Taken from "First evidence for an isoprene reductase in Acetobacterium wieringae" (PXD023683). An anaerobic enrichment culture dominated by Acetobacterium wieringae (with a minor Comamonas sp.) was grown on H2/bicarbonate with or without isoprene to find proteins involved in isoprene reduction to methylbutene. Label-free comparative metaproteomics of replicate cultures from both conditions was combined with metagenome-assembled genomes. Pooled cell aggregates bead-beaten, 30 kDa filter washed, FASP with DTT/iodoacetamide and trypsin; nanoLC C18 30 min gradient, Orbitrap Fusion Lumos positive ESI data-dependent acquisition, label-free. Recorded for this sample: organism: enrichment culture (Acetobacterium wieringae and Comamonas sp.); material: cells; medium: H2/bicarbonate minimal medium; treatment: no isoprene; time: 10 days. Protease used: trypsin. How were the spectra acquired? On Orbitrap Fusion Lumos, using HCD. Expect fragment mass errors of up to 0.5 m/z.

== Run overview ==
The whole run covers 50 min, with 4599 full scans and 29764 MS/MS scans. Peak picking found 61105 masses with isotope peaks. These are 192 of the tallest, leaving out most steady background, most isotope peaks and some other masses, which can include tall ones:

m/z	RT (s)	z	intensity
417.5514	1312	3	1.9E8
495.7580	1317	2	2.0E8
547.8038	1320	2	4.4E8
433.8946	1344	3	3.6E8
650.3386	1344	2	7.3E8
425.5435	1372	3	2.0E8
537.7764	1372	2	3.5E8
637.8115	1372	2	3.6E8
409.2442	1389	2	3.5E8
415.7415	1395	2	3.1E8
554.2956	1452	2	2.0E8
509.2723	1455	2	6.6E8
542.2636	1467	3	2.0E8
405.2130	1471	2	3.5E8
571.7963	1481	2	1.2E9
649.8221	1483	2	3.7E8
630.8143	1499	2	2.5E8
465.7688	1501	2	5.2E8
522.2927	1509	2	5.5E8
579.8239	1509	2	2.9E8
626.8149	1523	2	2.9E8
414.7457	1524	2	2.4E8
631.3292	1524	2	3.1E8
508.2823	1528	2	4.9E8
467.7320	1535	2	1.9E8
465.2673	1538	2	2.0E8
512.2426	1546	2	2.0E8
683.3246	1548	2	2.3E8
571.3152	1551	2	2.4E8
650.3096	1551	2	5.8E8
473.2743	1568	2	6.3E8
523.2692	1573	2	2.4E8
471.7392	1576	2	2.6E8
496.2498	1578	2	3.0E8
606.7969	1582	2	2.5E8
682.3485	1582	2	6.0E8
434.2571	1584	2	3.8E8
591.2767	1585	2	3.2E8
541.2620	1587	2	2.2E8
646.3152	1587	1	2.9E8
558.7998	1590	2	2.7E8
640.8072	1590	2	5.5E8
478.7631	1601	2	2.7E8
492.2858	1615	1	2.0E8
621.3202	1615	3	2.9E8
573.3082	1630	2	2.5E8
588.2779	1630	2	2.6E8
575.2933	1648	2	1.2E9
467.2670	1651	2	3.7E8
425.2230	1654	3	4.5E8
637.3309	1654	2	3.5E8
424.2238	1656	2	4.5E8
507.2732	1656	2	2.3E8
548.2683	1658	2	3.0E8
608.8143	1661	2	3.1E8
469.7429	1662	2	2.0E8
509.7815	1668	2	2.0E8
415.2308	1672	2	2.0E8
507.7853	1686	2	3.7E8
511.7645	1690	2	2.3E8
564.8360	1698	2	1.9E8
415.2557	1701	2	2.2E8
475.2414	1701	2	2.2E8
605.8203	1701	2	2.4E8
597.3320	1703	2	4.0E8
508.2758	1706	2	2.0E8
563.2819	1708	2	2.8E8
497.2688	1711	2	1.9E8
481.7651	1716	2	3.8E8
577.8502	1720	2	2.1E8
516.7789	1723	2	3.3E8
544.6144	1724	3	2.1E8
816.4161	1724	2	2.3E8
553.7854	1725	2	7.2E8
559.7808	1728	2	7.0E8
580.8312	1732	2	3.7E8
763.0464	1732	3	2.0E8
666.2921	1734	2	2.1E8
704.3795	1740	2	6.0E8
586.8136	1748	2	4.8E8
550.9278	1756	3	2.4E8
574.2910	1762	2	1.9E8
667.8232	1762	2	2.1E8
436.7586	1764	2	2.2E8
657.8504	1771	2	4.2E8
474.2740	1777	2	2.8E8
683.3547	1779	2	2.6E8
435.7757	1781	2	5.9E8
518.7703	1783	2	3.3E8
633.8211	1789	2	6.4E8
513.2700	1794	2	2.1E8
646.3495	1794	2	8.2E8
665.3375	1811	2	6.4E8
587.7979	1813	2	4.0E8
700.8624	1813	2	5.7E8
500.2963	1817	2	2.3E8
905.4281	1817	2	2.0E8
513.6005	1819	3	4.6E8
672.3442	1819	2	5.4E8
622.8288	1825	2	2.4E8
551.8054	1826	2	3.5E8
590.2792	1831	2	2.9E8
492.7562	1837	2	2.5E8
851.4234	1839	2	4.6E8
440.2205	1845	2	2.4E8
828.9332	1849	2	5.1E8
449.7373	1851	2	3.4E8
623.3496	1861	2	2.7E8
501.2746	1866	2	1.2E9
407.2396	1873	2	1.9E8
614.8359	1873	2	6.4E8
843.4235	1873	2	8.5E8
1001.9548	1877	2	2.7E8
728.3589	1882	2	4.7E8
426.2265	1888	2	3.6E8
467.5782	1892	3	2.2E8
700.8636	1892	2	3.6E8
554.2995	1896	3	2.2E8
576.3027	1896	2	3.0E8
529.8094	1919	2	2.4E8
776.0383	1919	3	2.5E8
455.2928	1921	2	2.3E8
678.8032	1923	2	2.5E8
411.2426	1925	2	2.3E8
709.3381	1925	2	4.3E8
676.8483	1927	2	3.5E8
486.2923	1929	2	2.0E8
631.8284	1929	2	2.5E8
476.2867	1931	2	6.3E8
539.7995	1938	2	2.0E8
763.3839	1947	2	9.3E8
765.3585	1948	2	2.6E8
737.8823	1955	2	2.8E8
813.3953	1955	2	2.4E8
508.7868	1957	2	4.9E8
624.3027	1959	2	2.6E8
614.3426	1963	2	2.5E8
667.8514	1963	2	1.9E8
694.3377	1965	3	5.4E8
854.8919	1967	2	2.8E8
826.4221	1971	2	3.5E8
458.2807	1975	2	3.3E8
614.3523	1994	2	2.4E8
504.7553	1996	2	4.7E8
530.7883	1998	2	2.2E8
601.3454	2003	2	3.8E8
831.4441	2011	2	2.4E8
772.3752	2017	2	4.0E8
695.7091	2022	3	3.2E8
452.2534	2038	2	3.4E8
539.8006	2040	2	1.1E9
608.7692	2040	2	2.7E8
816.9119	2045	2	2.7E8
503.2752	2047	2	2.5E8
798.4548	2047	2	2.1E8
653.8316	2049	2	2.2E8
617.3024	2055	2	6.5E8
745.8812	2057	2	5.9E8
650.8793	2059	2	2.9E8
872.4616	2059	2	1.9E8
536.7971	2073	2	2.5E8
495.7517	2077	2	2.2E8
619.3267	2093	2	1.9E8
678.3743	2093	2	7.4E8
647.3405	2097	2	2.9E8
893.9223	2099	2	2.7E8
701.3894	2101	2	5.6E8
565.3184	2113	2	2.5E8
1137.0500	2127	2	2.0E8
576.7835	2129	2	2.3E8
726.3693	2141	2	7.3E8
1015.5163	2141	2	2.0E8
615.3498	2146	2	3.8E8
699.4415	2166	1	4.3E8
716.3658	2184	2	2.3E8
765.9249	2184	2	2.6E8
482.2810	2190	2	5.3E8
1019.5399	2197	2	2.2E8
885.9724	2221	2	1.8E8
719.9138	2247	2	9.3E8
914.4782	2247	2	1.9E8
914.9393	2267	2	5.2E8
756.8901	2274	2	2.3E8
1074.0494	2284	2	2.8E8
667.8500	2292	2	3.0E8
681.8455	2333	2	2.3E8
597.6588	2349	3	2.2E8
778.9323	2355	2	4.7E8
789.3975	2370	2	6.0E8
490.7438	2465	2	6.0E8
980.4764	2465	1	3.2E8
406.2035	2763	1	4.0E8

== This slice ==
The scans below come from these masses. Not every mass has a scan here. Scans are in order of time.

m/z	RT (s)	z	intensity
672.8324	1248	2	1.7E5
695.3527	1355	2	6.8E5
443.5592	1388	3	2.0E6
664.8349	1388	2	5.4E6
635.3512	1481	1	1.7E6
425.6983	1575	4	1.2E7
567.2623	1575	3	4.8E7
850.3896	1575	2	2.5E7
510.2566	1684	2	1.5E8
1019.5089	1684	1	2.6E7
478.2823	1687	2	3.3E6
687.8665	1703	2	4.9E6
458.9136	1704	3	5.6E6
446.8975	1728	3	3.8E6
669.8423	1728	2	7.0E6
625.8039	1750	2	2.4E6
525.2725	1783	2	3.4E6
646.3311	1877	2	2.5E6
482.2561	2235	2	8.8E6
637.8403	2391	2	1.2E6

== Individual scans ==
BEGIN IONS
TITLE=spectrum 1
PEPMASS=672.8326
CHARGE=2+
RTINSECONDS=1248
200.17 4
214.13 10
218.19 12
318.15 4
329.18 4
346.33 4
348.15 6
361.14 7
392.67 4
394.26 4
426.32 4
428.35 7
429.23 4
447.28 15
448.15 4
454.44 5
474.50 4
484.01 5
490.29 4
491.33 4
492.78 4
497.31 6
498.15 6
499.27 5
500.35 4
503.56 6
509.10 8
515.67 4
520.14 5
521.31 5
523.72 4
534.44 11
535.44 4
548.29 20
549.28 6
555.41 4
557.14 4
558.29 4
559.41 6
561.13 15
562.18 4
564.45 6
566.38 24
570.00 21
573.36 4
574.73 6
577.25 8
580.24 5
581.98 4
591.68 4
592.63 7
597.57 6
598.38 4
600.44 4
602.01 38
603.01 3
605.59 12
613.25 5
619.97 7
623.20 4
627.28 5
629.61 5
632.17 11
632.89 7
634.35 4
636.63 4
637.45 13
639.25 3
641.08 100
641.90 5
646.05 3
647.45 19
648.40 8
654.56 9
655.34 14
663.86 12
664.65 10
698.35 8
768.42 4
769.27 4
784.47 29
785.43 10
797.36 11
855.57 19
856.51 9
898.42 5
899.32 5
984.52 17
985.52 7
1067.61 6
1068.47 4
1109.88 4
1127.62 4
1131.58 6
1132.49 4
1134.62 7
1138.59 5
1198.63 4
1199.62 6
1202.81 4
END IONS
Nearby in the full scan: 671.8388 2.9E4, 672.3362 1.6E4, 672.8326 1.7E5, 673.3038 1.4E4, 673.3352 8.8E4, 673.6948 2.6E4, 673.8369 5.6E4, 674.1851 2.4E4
Fragment assignments:
218.19 → y2
346.33 → y3
447.28 → y4
548.29 → y5
647.45 → y6
784.47 → y7
855.57 → y8
984.52 → y9
1131.58 → y10
566.38 → y10++
602.01 → y11++
637.45 → y12++
214.13 → b3
361.14 → b4
490.29 → b5
561.13 → b6
698.35 → b7
797.36 → b8
898.42 → b9
1127.62 → b11
1198.63 → b12
200.17 → y2-H2O
329.18 → y3-NH3
663.86 → parent-H2O++
448.15 → y4 13C
549.28 → y5 13C
562.18 → b6 13C
648.40 → y6 13C
785.43 → y7 13C
856.51 → y8 13C
985.52 → y9 13C
1132.49 → y10 13C
Ranked matches:
1. AAAM(ox)EAHVTTQAK: 0.99

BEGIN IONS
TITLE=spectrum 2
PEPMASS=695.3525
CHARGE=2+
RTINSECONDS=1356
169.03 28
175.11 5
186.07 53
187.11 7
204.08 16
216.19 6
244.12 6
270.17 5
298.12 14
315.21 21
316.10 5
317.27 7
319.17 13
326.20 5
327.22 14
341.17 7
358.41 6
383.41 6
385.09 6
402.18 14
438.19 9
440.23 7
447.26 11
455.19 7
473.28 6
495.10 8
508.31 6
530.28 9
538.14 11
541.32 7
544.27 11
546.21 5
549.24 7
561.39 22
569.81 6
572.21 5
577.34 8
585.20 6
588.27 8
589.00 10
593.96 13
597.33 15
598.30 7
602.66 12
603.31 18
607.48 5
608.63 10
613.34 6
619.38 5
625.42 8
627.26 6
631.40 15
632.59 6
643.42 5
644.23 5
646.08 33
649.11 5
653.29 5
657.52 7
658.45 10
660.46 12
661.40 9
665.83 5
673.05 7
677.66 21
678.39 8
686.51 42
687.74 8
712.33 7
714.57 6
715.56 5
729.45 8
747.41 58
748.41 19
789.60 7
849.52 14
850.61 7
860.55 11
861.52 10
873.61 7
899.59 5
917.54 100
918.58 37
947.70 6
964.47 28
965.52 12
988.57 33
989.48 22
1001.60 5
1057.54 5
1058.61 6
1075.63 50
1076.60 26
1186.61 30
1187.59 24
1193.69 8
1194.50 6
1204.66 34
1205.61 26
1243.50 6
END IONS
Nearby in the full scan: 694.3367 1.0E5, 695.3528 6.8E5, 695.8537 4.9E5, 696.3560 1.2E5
Fragment assignments:
204.08 → y2
319.17 → y3
447.26 → y4
561.39 → y5
660.46 → y6
747.41 → y7
860.55 → y8
917.54 → y9
988.57 → y10
1075.63 → y11
1204.66 → y12
603.31 → y12++
186.07 → b2
315.21 → b3
402.18 → b4
473.28 → b5
530.28 → b6
1186.61 → b12
544.27 → y5-NH3
729.45 → y7-H2O
899.59 → y9-H2O
1057.54 → y11-H2O
1058.61 → y11-NH3
169.03 → b2-NH3
298.12 → b3-NH3
385.09 → b4-NH3
455.19 → b5-H2O
625.42 → b7-H2O
712.33 → b8-H2O
593.96 → b12++ or y12-H2O++
686.51 → parent-H2O++
748.41 → y7 13C
918.58 → y9 13C
989.48 → y10 13C
1076.60 → y11 13C
1205.61 → y12 13C
Ranked matches:
1. GQESAGISVNKDGK: 0.99

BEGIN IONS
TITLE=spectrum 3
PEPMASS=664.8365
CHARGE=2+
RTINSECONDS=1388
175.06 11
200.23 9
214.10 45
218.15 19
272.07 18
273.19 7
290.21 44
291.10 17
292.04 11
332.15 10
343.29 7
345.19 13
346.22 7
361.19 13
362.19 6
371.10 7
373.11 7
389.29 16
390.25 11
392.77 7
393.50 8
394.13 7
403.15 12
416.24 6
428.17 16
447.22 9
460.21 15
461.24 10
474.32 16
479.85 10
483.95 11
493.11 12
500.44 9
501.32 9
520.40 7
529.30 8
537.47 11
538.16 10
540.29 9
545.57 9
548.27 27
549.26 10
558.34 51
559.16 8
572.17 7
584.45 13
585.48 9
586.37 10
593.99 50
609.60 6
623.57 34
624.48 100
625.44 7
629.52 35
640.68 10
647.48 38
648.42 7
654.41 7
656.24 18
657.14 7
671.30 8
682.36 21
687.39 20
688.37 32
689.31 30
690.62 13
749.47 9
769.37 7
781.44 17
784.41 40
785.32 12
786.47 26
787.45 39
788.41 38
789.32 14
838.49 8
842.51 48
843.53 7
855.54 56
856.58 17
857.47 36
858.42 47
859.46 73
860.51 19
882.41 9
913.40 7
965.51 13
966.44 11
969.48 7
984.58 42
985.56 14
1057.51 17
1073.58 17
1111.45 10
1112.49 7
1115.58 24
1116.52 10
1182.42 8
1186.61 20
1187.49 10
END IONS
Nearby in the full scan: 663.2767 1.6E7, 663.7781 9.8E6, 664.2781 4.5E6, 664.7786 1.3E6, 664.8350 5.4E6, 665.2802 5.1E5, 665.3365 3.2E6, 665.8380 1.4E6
Against scan 1, this peptide measures about 15.99 Da lighter. The peaks in common include that scan's y2, y3, y4, y5, y6, y7, y8 and y9. Moved by the same mass: scan 1's b4 to 345.19, b5 to 474.32, b7 to 682.36, b8 to 781.44, b9 to 882.41.
Fragment assignments:
218.15 → y2
346.22 → y3
447.22 → y4
548.27 → y5
647.48 → y6
784.41 → y7
392.77 → y7++
855.54 → y8
984.58 → y9
1115.58 → y10
558.34 → y10++
1186.61 → y11
593.99 → y11++
629.52 → y12++
214.10 → b3
345.19 → b4
474.32 → b5
682.36 → b7
781.44 → b8
882.41 → b9
1111.45 → b11
200.23 → y2-H2O
838.49 → y8-NH3
965.51 → b10-H2O
654.41 → a7
549.26 → y5 13C
648.42 → y6 13C
785.32 → y7 13C
856.58 → y8 13C
985.56 → y9 13C
1112.49 → b11 13C
1116.52 → y10 13C
1187.49 → y11 13C
Ranked matches:
1. AAAMEAHVTTQAK: 0.99

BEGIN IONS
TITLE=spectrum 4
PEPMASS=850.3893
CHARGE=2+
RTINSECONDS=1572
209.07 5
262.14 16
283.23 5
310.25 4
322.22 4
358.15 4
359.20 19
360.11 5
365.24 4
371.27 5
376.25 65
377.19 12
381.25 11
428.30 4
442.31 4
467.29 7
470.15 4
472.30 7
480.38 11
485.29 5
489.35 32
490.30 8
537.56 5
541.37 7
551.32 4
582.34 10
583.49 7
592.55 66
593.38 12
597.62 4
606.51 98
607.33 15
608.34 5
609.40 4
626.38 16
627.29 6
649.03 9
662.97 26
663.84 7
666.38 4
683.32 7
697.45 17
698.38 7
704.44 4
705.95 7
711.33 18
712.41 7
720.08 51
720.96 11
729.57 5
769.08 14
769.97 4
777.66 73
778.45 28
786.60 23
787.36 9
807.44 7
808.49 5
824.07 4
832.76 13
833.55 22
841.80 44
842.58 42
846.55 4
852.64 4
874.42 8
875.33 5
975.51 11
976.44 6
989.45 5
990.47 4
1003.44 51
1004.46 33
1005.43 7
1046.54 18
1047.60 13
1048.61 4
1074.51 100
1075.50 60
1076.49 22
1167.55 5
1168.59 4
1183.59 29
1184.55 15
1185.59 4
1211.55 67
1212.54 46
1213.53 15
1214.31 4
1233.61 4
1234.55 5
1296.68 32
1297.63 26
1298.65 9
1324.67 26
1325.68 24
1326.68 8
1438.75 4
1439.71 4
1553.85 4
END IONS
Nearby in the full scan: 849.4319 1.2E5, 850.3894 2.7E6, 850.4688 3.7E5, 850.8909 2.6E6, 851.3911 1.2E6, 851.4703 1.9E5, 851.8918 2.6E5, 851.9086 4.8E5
Fragment assignments:
262.14 → y2
376.25 → y3
489.35 → y4
626.38 → y5
697.45 → y6
989.45 → y8
1233.61 → y10
769.08 → y12++
467.29 → b3
582.34 → b4
711.33 → b5
874.42 → b6
1003.44 → b7
1074.51 → b8
1211.55 → b9
606.51 → b9++
1324.67 → b10
662.97 → b10++
1438.75 → b11
720.08 → b11++
1553.85 → b12
777.66 → b12++
358.15 → y3-H2O
359.20 → y3-NH3
472.30 → y4-NH3
283.23 → a2
683.32 → a5
975.51 → a7
1046.54 → a8
1183.59 → a9
841.80 → parent-H2O++
360.11 → y3-NH3 13C
377.19 → y3 13C
490.30 → y4 13C
627.29 → y5 13C
698.38 → y6 13C
712.41 → b5 13C
875.33 → b6 13C
1004.46 → b7 13C
1075.50 → b8 13C
1212.54 → b9 13C
1325.68 → b10 13C
1439.71 → b11 13C
Ranked matches:
1. YFRDEYEAHINDK: 0.99

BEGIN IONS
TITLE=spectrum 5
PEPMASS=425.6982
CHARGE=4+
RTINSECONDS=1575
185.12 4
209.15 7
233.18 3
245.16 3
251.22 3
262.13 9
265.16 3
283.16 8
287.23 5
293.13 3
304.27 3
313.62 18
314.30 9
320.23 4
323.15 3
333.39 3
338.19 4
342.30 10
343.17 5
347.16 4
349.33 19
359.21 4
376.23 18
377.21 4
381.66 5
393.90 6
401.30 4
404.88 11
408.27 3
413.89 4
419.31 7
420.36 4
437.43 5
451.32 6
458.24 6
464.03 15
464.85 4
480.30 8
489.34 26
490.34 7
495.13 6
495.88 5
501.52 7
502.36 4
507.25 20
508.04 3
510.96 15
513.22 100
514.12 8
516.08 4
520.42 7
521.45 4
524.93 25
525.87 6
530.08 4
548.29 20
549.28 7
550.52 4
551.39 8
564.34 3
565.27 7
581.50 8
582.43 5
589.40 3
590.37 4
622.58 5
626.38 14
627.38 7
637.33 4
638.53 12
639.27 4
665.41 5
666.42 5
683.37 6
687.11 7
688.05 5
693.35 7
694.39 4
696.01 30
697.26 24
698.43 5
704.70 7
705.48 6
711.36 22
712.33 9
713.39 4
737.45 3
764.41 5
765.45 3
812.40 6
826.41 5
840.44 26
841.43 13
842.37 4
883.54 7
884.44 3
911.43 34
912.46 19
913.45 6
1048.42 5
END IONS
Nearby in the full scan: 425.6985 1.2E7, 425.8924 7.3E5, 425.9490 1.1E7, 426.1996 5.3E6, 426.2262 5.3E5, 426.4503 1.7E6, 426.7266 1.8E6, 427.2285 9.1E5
The same neutral mass as scan 4, at another charge and at about the same time. Shared peaks include that scan's b5, y2, y3, y4, y5 and y6.
Fragment assignments:
262.13 → y2
376.23 → y3
489.34 → y4
626.38 → y5
313.62 → y5++
697.26 → y6
349.33 → y6++
826.41 → y7
464.03 → y11+++
513.22 → y12+++
711.36 → b5
480.30 → b11+++
293.13 → b2-H2O
564.34 → b4-H2O
565.27 → b4-NH3
693.35 → b5-H2O
283.16 → a2
404.88 → y7-H2O++ or b9+++
377.21 → y3 13C
490.34 → y4 13C
627.38 → y5 13C
698.43 → y6 13C
712.33 → b5 13C
Ranked matches:
1. YFRDEYEAHINDK: 0.99

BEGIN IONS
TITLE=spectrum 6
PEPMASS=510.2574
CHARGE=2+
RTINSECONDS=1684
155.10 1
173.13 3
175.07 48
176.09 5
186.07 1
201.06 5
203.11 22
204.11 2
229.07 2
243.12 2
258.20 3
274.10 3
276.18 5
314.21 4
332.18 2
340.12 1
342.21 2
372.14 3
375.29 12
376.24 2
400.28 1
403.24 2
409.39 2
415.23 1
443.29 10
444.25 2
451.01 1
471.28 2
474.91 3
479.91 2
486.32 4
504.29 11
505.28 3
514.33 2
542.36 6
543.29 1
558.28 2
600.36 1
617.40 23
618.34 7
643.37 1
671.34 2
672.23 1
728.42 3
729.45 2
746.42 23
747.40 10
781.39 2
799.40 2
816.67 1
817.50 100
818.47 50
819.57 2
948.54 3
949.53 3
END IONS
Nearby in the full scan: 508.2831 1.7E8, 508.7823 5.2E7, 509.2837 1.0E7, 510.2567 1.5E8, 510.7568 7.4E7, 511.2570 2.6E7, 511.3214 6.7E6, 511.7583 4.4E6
Fragment assignments:
276.18 → y2
375.29 → y3
504.29 → y4
617.40 → y5
746.42 → y6
817.50 → y7
948.54 → y8
474.91 → y8++
203.11 → b2
274.10 → b3
403.24 → b4
258.20 → y2-H2O
486.32 → y4-H2O
728.42 → y6-H2O
175.07 → a2
376.24 → y3 13C
505.28 → y4 13C
618.34 → y5 13C
747.40 → y6 13C
818.47 → y7 13C
Ranked matches:
1. AMAEIEVEK: 0.99

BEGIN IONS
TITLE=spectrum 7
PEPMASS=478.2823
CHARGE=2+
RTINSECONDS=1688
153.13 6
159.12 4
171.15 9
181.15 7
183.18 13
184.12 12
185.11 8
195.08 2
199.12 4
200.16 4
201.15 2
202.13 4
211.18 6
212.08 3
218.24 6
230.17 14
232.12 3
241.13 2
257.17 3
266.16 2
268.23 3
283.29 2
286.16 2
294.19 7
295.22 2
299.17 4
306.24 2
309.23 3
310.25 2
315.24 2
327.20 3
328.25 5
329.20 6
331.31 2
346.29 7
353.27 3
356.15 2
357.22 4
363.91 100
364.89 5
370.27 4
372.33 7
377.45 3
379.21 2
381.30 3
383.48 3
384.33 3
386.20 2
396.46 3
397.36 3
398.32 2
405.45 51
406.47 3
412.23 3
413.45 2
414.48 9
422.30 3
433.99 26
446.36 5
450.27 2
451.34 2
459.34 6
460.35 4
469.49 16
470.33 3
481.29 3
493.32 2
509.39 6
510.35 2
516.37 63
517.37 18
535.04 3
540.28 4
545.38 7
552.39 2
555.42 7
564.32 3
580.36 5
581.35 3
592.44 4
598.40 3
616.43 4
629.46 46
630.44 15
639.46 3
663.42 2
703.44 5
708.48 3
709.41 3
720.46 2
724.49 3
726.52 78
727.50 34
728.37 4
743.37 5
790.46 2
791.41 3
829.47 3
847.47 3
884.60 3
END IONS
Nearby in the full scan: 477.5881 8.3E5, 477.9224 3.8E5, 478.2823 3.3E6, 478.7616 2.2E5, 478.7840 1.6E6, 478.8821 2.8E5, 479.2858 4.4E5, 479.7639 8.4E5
Fragment assignments:
218.24 → y2
346.29 → y3
459.34 → y4
516.37 → y5
629.46 → y6
726.52 → y7
363.91 → y7++
414.48 → y8++
884.60 → y9
230.17 → b3
327.20 → b4
328.25 → y3-H2O
329.20 → y3-NH3
405.45 → y8-H2O++
433.99 → y9-H2O++
309.23 → b4-H2O
422.30 → b5-H2O
592.44 → b7-H2O
720.46 → b8-H2O
469.49 → parent-H2O++
517.37 → y5 13C
630.44 → y6 13C
727.50 → y7 13C
Ranked matches:
1. AGTPLGLQAK: 0.99

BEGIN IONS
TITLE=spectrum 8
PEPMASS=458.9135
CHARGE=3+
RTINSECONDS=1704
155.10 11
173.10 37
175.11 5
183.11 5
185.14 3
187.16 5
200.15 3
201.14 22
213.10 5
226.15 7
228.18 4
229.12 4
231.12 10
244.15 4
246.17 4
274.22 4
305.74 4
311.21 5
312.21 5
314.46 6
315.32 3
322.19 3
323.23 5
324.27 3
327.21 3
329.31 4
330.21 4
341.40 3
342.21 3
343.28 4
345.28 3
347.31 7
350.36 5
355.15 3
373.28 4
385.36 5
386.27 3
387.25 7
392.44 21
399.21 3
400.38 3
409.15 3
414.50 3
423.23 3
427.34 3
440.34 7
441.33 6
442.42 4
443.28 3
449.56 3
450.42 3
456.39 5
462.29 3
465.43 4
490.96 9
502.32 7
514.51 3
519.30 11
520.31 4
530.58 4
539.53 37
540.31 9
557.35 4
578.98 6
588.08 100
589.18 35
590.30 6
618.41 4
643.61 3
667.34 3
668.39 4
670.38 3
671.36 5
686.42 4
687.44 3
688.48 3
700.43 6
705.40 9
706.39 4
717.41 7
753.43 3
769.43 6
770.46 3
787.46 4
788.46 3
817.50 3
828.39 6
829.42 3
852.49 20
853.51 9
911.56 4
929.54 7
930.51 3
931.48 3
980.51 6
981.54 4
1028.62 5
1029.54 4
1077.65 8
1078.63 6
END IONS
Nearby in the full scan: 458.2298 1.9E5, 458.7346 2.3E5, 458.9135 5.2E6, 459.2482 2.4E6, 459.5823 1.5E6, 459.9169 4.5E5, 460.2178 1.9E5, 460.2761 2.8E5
Fragment assignments:
246.17 → y2
347.31 → y3
462.29 → y4
519.30 → y5
618.41 → y6
705.40 → y7
852.49 → y8
980.51 → y9
490.96 → y9++
1077.65 → y10
539.53 → y10++
588.08 → y11++
392.44 → y11+++
201.14 → b2
670.38 → b6
1028.62 → b10
329.31 → y3-H2O
183.11 → b2-H2O
173.10 → a2
520.31 → y5 13C
706.39 → y7 13C
853.51 → y8 13C
981.54 → y9 13C
1029.54 → b10 13C
1078.63 → y10 13C
Ranked matches:
1. AEPPKFSVGDTVK: 0.99

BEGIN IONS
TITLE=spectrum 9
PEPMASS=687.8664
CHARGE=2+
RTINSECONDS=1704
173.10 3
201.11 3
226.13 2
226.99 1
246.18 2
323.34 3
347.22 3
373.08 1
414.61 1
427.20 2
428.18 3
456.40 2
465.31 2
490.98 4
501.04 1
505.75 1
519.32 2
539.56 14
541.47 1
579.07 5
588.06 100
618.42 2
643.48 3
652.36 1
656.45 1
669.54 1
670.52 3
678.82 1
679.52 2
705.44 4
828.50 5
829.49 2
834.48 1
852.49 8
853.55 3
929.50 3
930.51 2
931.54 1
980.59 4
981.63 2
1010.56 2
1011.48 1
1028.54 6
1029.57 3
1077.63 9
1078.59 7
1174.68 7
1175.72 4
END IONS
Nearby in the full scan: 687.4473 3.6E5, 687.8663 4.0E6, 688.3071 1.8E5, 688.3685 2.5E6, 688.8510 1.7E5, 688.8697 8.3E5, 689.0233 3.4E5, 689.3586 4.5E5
Same neutral mass as scan 8, in a different charge state and at about the same time. Recurring here: that scan's y5, y7, y8, y9, y9++, y10, y10++ and y11++.
Fragment assignments:
246.18 → y2
347.22 → y3
519.32 → y5
705.44 → y7
852.49 → y8
980.59 → y9
490.98 → y9++
1077.63 → y10
539.56 → y10++
1174.68 → y11
588.06 → y11++
201.11 → b2
670.52 → b6
1028.54 → b10
643.48 → y12-H2O++
1010.56 → b10-H2O
173.10 → a2
828.50 → a8
853.55 → y8 13C
981.63 → y9 13C
1029.57 → b10 13C
1078.59 → y10 13C
1175.72 → y11 13C
Ranked matches:
1. AEPPKFSVGDTVK: 0.99

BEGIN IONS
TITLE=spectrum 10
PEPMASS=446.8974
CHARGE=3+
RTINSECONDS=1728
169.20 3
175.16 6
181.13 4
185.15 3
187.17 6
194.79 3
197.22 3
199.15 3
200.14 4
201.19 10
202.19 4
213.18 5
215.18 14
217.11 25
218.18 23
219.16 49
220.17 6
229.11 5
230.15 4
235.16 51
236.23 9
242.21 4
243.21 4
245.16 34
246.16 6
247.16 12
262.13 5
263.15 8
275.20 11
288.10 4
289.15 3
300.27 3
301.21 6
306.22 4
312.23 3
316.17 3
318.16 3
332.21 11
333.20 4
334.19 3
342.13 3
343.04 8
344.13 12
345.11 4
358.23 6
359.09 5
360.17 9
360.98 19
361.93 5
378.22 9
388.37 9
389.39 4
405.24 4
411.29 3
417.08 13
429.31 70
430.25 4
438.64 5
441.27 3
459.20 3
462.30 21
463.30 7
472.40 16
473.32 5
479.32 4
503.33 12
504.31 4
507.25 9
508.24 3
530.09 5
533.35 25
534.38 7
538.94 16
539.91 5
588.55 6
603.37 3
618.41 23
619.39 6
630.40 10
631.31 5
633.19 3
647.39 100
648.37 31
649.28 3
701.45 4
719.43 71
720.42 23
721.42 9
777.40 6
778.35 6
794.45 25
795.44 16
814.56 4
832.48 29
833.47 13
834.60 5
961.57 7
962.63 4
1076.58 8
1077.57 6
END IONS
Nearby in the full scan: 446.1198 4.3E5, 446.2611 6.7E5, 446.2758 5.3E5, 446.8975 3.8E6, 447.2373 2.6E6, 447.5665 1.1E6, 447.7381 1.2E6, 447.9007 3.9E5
Fragment assignments:
275.20 → y2
388.37 → y3
503.33 → y4
618.41 → y5
719.43 → y6
832.48 → y7
417.08 → y7++
961.57 → y8
1076.58 → y9
538.94 → y9++
263.15 → b2
378.22 → b3
507.25 → b4
472.40 → y8-H2O++
245.16 → b2-H2O
235.16 → a2
360.17 → b3-H2O or y6++
504.31 → y4 13C
508.24 → b4 13C
619.39 → y5 13C
720.42 → y6 13C
833.47 → y7 13C
962.63 → y8 13C
1077.57 → y9 13C
Ranked matches:
1. YVDEITDDLKK: 0.99

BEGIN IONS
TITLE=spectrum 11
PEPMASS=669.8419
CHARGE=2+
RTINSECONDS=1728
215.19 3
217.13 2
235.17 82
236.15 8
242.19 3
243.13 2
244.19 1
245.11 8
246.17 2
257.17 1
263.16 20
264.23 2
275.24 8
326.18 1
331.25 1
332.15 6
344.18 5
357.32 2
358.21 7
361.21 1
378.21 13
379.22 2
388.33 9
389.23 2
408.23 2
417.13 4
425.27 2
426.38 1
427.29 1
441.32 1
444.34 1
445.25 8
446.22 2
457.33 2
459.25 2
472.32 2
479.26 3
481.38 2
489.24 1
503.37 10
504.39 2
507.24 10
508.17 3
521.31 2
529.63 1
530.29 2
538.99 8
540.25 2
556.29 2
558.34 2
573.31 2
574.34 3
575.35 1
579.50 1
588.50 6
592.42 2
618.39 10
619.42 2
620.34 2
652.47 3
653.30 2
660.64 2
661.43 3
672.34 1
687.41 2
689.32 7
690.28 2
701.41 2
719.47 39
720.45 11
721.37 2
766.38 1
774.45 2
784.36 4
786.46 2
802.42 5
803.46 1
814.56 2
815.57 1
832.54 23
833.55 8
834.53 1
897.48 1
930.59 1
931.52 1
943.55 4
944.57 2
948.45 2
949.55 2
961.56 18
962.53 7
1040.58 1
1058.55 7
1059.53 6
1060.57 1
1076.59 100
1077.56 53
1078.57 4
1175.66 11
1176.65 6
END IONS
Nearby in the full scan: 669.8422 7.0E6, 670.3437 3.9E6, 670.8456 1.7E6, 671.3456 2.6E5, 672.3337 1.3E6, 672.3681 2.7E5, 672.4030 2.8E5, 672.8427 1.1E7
The same neutral mass as scan 10, at another charge and at about the same time. The peaks in common include that scan's y3, y4, y5, y6, y7, y8, y9 and y9++.
Fragment assignments:
275.24 → y2
388.33 → y3
503.37 → y4
618.39 → y5
719.47 → y6
832.54 → y7
961.56 → y8
1076.59 → y9
538.99 → y9++
1175.66 → y10
263.16 → b2
378.21 → b3
507.24 → b4
701.41 → y6-H2O
814.56 → y7-H2O
943.55 → y8-H2O
1058.55 → y9-H2O
245.11 → b2-H2O
235.17 → a2
479.26 → a4
592.42 → a5
379.22 → b3 13C
389.23 → y3 13C
504.39 → y4 13C
508.17 → b4 13C
619.42 → y5 13C
720.45 → y6 13C
815.57 → y7-H2O 13C
833.55 → y7 13C
962.53 → y8 13C
1077.56 → y9 13C
1176.65 → y10 13C
Ranked matches:
1. YVDEITDDLKK: 0.99

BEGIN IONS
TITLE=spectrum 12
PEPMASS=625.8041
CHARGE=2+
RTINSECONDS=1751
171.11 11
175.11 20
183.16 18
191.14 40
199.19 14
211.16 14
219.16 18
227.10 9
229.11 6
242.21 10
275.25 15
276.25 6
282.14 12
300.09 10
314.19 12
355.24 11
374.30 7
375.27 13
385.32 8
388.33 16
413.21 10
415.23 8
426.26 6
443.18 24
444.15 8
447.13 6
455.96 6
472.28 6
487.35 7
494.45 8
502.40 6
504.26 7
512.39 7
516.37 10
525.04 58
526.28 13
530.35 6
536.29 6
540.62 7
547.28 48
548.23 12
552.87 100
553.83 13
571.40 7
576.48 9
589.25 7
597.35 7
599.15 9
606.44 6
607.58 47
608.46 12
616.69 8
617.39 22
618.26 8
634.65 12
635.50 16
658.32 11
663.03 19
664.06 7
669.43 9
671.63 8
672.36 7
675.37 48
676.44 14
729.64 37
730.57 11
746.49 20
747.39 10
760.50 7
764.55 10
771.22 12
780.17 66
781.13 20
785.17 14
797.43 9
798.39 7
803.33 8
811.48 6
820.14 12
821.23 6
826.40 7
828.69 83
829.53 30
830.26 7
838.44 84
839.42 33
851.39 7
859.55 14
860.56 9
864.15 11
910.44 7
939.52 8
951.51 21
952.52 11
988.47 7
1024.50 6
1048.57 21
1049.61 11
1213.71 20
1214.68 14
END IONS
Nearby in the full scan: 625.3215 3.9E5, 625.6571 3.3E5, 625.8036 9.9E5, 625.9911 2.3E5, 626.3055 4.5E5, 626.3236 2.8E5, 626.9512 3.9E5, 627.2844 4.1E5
Fragment assignments:
375.27 → y3
547.28 → y5
675.37 → y6
838.44 → y7
951.51 → y8
1048.57 → y9
525.04 → y9++
300.09 → b3
413.21 → b4
472.28 → y4-H2O
530.35 → y5-NH3
658.32 → y6-NH3
282.14 → b3-H2O
385.32 → a4
175.11 → y1 or a2
548.23 → y5 13C
676.44 → y6 13C
839.42 → y7 13C
952.52 → y8 13C
1049.61 → y9 13C
Ranked matches:
1. DSPLYQGDSIR: 0.99

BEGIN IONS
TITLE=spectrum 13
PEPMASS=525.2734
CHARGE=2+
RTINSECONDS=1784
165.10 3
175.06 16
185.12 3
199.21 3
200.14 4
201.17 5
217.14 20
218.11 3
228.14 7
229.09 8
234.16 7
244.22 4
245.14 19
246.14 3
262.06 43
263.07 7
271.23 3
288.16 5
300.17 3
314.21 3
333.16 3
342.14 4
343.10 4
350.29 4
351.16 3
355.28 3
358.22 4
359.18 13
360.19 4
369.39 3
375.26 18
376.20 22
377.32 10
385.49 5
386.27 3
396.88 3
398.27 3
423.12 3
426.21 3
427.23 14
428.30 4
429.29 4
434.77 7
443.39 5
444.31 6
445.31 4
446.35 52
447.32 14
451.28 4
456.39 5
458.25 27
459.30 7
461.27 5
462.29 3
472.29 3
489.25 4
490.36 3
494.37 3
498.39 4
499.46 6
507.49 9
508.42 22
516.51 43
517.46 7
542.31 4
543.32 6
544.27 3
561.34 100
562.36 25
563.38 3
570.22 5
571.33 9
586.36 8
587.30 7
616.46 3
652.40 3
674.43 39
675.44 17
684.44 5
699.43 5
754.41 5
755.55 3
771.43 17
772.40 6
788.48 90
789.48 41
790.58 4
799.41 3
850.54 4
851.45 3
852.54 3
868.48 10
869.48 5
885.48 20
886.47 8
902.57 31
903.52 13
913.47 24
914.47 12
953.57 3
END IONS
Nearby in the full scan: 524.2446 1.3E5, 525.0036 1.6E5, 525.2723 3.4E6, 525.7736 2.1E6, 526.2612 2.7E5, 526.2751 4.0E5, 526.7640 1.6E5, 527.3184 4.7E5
Fragment assignments:
175.06 → y1
288.16 → y2
375.26 → y3
446.35 → y4
561.34 → y5
674.43 → y6
788.48 → y7
902.57 → y8
262.06 → b2
376.20 → b3
489.25 → b4
271.23 → y2-NH3
543.32 → y5-H2O
771.43 → y7-NH3
885.48 → y8-NH3
244.22 → b2-H2O
245.14 → b2-NH3
359.18 → b3-NH3
472.29 → b4-NH3
586.36 → b5-H2O
234.16 → a2
516.51 → parent-H2O++
360.19 → b3-NH3 13C
447.32 → y4 13C
562.36 → y5 13C
772.40 → y7-NH3 13C
789.48 → y7 13C
886.47 → y8-NH3 13C
903.52 → y8 13C
Ranked matches:
1. FNNLDASLR: 0.99

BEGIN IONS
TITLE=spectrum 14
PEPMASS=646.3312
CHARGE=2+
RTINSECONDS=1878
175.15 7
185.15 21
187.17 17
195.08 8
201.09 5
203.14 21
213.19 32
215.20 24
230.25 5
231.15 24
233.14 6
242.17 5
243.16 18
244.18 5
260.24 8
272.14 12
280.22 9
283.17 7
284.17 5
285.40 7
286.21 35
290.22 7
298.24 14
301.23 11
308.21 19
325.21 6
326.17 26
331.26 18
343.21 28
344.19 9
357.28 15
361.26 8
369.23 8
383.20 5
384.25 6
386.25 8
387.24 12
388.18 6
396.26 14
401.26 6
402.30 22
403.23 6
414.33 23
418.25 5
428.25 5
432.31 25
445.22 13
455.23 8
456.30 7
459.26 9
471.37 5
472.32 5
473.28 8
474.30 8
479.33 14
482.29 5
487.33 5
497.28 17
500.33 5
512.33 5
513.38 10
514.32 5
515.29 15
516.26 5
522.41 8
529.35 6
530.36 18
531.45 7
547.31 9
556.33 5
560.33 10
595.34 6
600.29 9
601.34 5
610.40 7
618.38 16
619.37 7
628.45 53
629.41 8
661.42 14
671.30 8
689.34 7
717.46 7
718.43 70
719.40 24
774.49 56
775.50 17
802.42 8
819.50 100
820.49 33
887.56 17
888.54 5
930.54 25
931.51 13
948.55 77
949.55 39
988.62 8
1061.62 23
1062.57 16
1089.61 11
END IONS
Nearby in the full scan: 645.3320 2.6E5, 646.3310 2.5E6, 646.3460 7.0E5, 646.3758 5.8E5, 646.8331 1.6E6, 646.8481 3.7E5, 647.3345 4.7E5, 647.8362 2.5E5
Fragment assignments:
260.24 → y2
331.26 → y3
402.30 → y4
530.36 → y5
661.42 → y6
718.43 → y7
819.50 → y8
948.55 → y9
1061.62 → y10
231.15 → b2
344.19 → b3
473.28 → b4
242.17 → y2-H2O
384.25 → y4-H2O
512.33 → y5-H2O
513.38 → y5-NH3
802.42 → y8-NH3
930.54 → y9-H2O
213.19 → b2-H2O
326.17 → b3-H2O
455.23 → b4-H2O
556.33 → b5-H2O
203.14 → a2
445.22 → a4
403.23 → y4 13C
719.40 → y7 13C
820.49 → y8 13C
949.55 → y9 13C
1062.57 → y10 13C
Ranked matches:
1. ETIETGMQAALK: 0.99

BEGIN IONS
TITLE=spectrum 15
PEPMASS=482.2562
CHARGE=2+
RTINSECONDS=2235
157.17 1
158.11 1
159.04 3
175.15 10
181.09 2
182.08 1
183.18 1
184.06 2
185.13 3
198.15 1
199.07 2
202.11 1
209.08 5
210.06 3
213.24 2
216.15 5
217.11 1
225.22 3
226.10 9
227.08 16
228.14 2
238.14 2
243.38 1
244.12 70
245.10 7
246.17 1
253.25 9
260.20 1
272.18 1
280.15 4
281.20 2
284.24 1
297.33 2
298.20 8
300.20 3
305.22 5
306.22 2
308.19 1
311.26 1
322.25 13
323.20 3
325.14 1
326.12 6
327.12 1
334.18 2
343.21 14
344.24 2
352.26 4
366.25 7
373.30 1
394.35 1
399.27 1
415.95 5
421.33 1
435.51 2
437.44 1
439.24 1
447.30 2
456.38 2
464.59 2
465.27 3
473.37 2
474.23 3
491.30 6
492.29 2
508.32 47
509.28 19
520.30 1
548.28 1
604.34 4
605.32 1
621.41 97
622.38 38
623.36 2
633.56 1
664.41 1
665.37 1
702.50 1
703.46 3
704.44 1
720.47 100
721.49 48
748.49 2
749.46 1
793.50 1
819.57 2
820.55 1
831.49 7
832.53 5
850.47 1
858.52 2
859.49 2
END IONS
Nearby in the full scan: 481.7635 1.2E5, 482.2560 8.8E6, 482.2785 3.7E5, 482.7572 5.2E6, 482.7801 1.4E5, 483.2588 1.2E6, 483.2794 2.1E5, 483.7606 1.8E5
Fragment assignments:
175.15 → y1
322.25 → y2
508.32 → y3
621.41 → y4
720.47 → y5
244.12 → b2
343.21 → b3
305.22 → y2-NH3
491.30 → y3-NH3
604.34 → y4-NH3
703.46 → y5-NH3
831.49 → y6-NH3
226.10 → b2-H2O
227.08 → b2-NH3
326.12 → b3-NH3
216.15 → a2
159.04 → imm W
492.29 → y3-NH3 13C
509.28 → y3 13C
605.32 → y4-NH3 13C
622.38 → y4 13C
704.44 → y5-NH3 13C
721.49 → y5 13C
832.53 → y6-NH3 13C
Ranked matches:
1. DQVLWFR: 0.99

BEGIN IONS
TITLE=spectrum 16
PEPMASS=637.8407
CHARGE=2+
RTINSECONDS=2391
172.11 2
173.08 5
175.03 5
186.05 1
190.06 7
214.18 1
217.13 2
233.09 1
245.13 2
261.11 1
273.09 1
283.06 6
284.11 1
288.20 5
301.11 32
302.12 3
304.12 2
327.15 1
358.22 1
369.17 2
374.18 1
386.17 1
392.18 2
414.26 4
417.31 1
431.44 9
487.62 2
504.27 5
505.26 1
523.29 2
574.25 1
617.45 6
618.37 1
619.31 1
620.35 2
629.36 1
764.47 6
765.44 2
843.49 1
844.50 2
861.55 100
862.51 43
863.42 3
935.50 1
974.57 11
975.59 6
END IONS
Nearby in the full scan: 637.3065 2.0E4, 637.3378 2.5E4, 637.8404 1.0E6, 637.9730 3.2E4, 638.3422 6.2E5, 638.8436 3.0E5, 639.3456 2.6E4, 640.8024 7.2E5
Fragment assignments:
175.03 → y1
288.20 → y2
504.27 → y4
617.45 → y5
764.47 → y6
861.55 → y7
431.44 → y7++
974.57 → y8
173.08 → b2
301.11 → b3
414.26 → b4
844.50 → y7-NH3
283.06 → b3-H2O
505.26 → y4 13C
618.37 → y5 13C
765.44 → y6 13C
862.51 → y7 13C
975.59 → y8 13C
Ranked matches:
1. DGQLPFLSEIR: 0.99

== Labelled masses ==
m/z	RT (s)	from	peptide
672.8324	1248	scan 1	AAAM(ox)EAHVTTQAK
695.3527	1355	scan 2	GQESAGISVNKDGK
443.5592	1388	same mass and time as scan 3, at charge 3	AAAMEAHVTTQAK
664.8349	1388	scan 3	AAAMEAHVTTQAK
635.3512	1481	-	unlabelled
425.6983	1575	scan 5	YFRDEYEAHINDK
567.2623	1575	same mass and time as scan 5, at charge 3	YFRDEYEAHINDK
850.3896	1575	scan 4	YFRDEYEAHINDK
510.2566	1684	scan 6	AMAEIEVEK
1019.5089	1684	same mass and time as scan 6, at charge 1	AMAEIEVEK
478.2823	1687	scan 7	AGTPLGLQAK
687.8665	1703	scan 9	AEPPKFSVGDTVK
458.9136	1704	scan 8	AEPPKFSVGDTVK
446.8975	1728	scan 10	YVDEITDDLKK
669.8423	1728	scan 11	YVDEITDDLKK
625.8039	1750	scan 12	DSPLYQGDSIR
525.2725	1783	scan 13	FNNLDASLR
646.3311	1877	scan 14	ETIETGMQAALK
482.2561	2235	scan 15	DQVLWFR
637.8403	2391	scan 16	DGQLPFLSEIR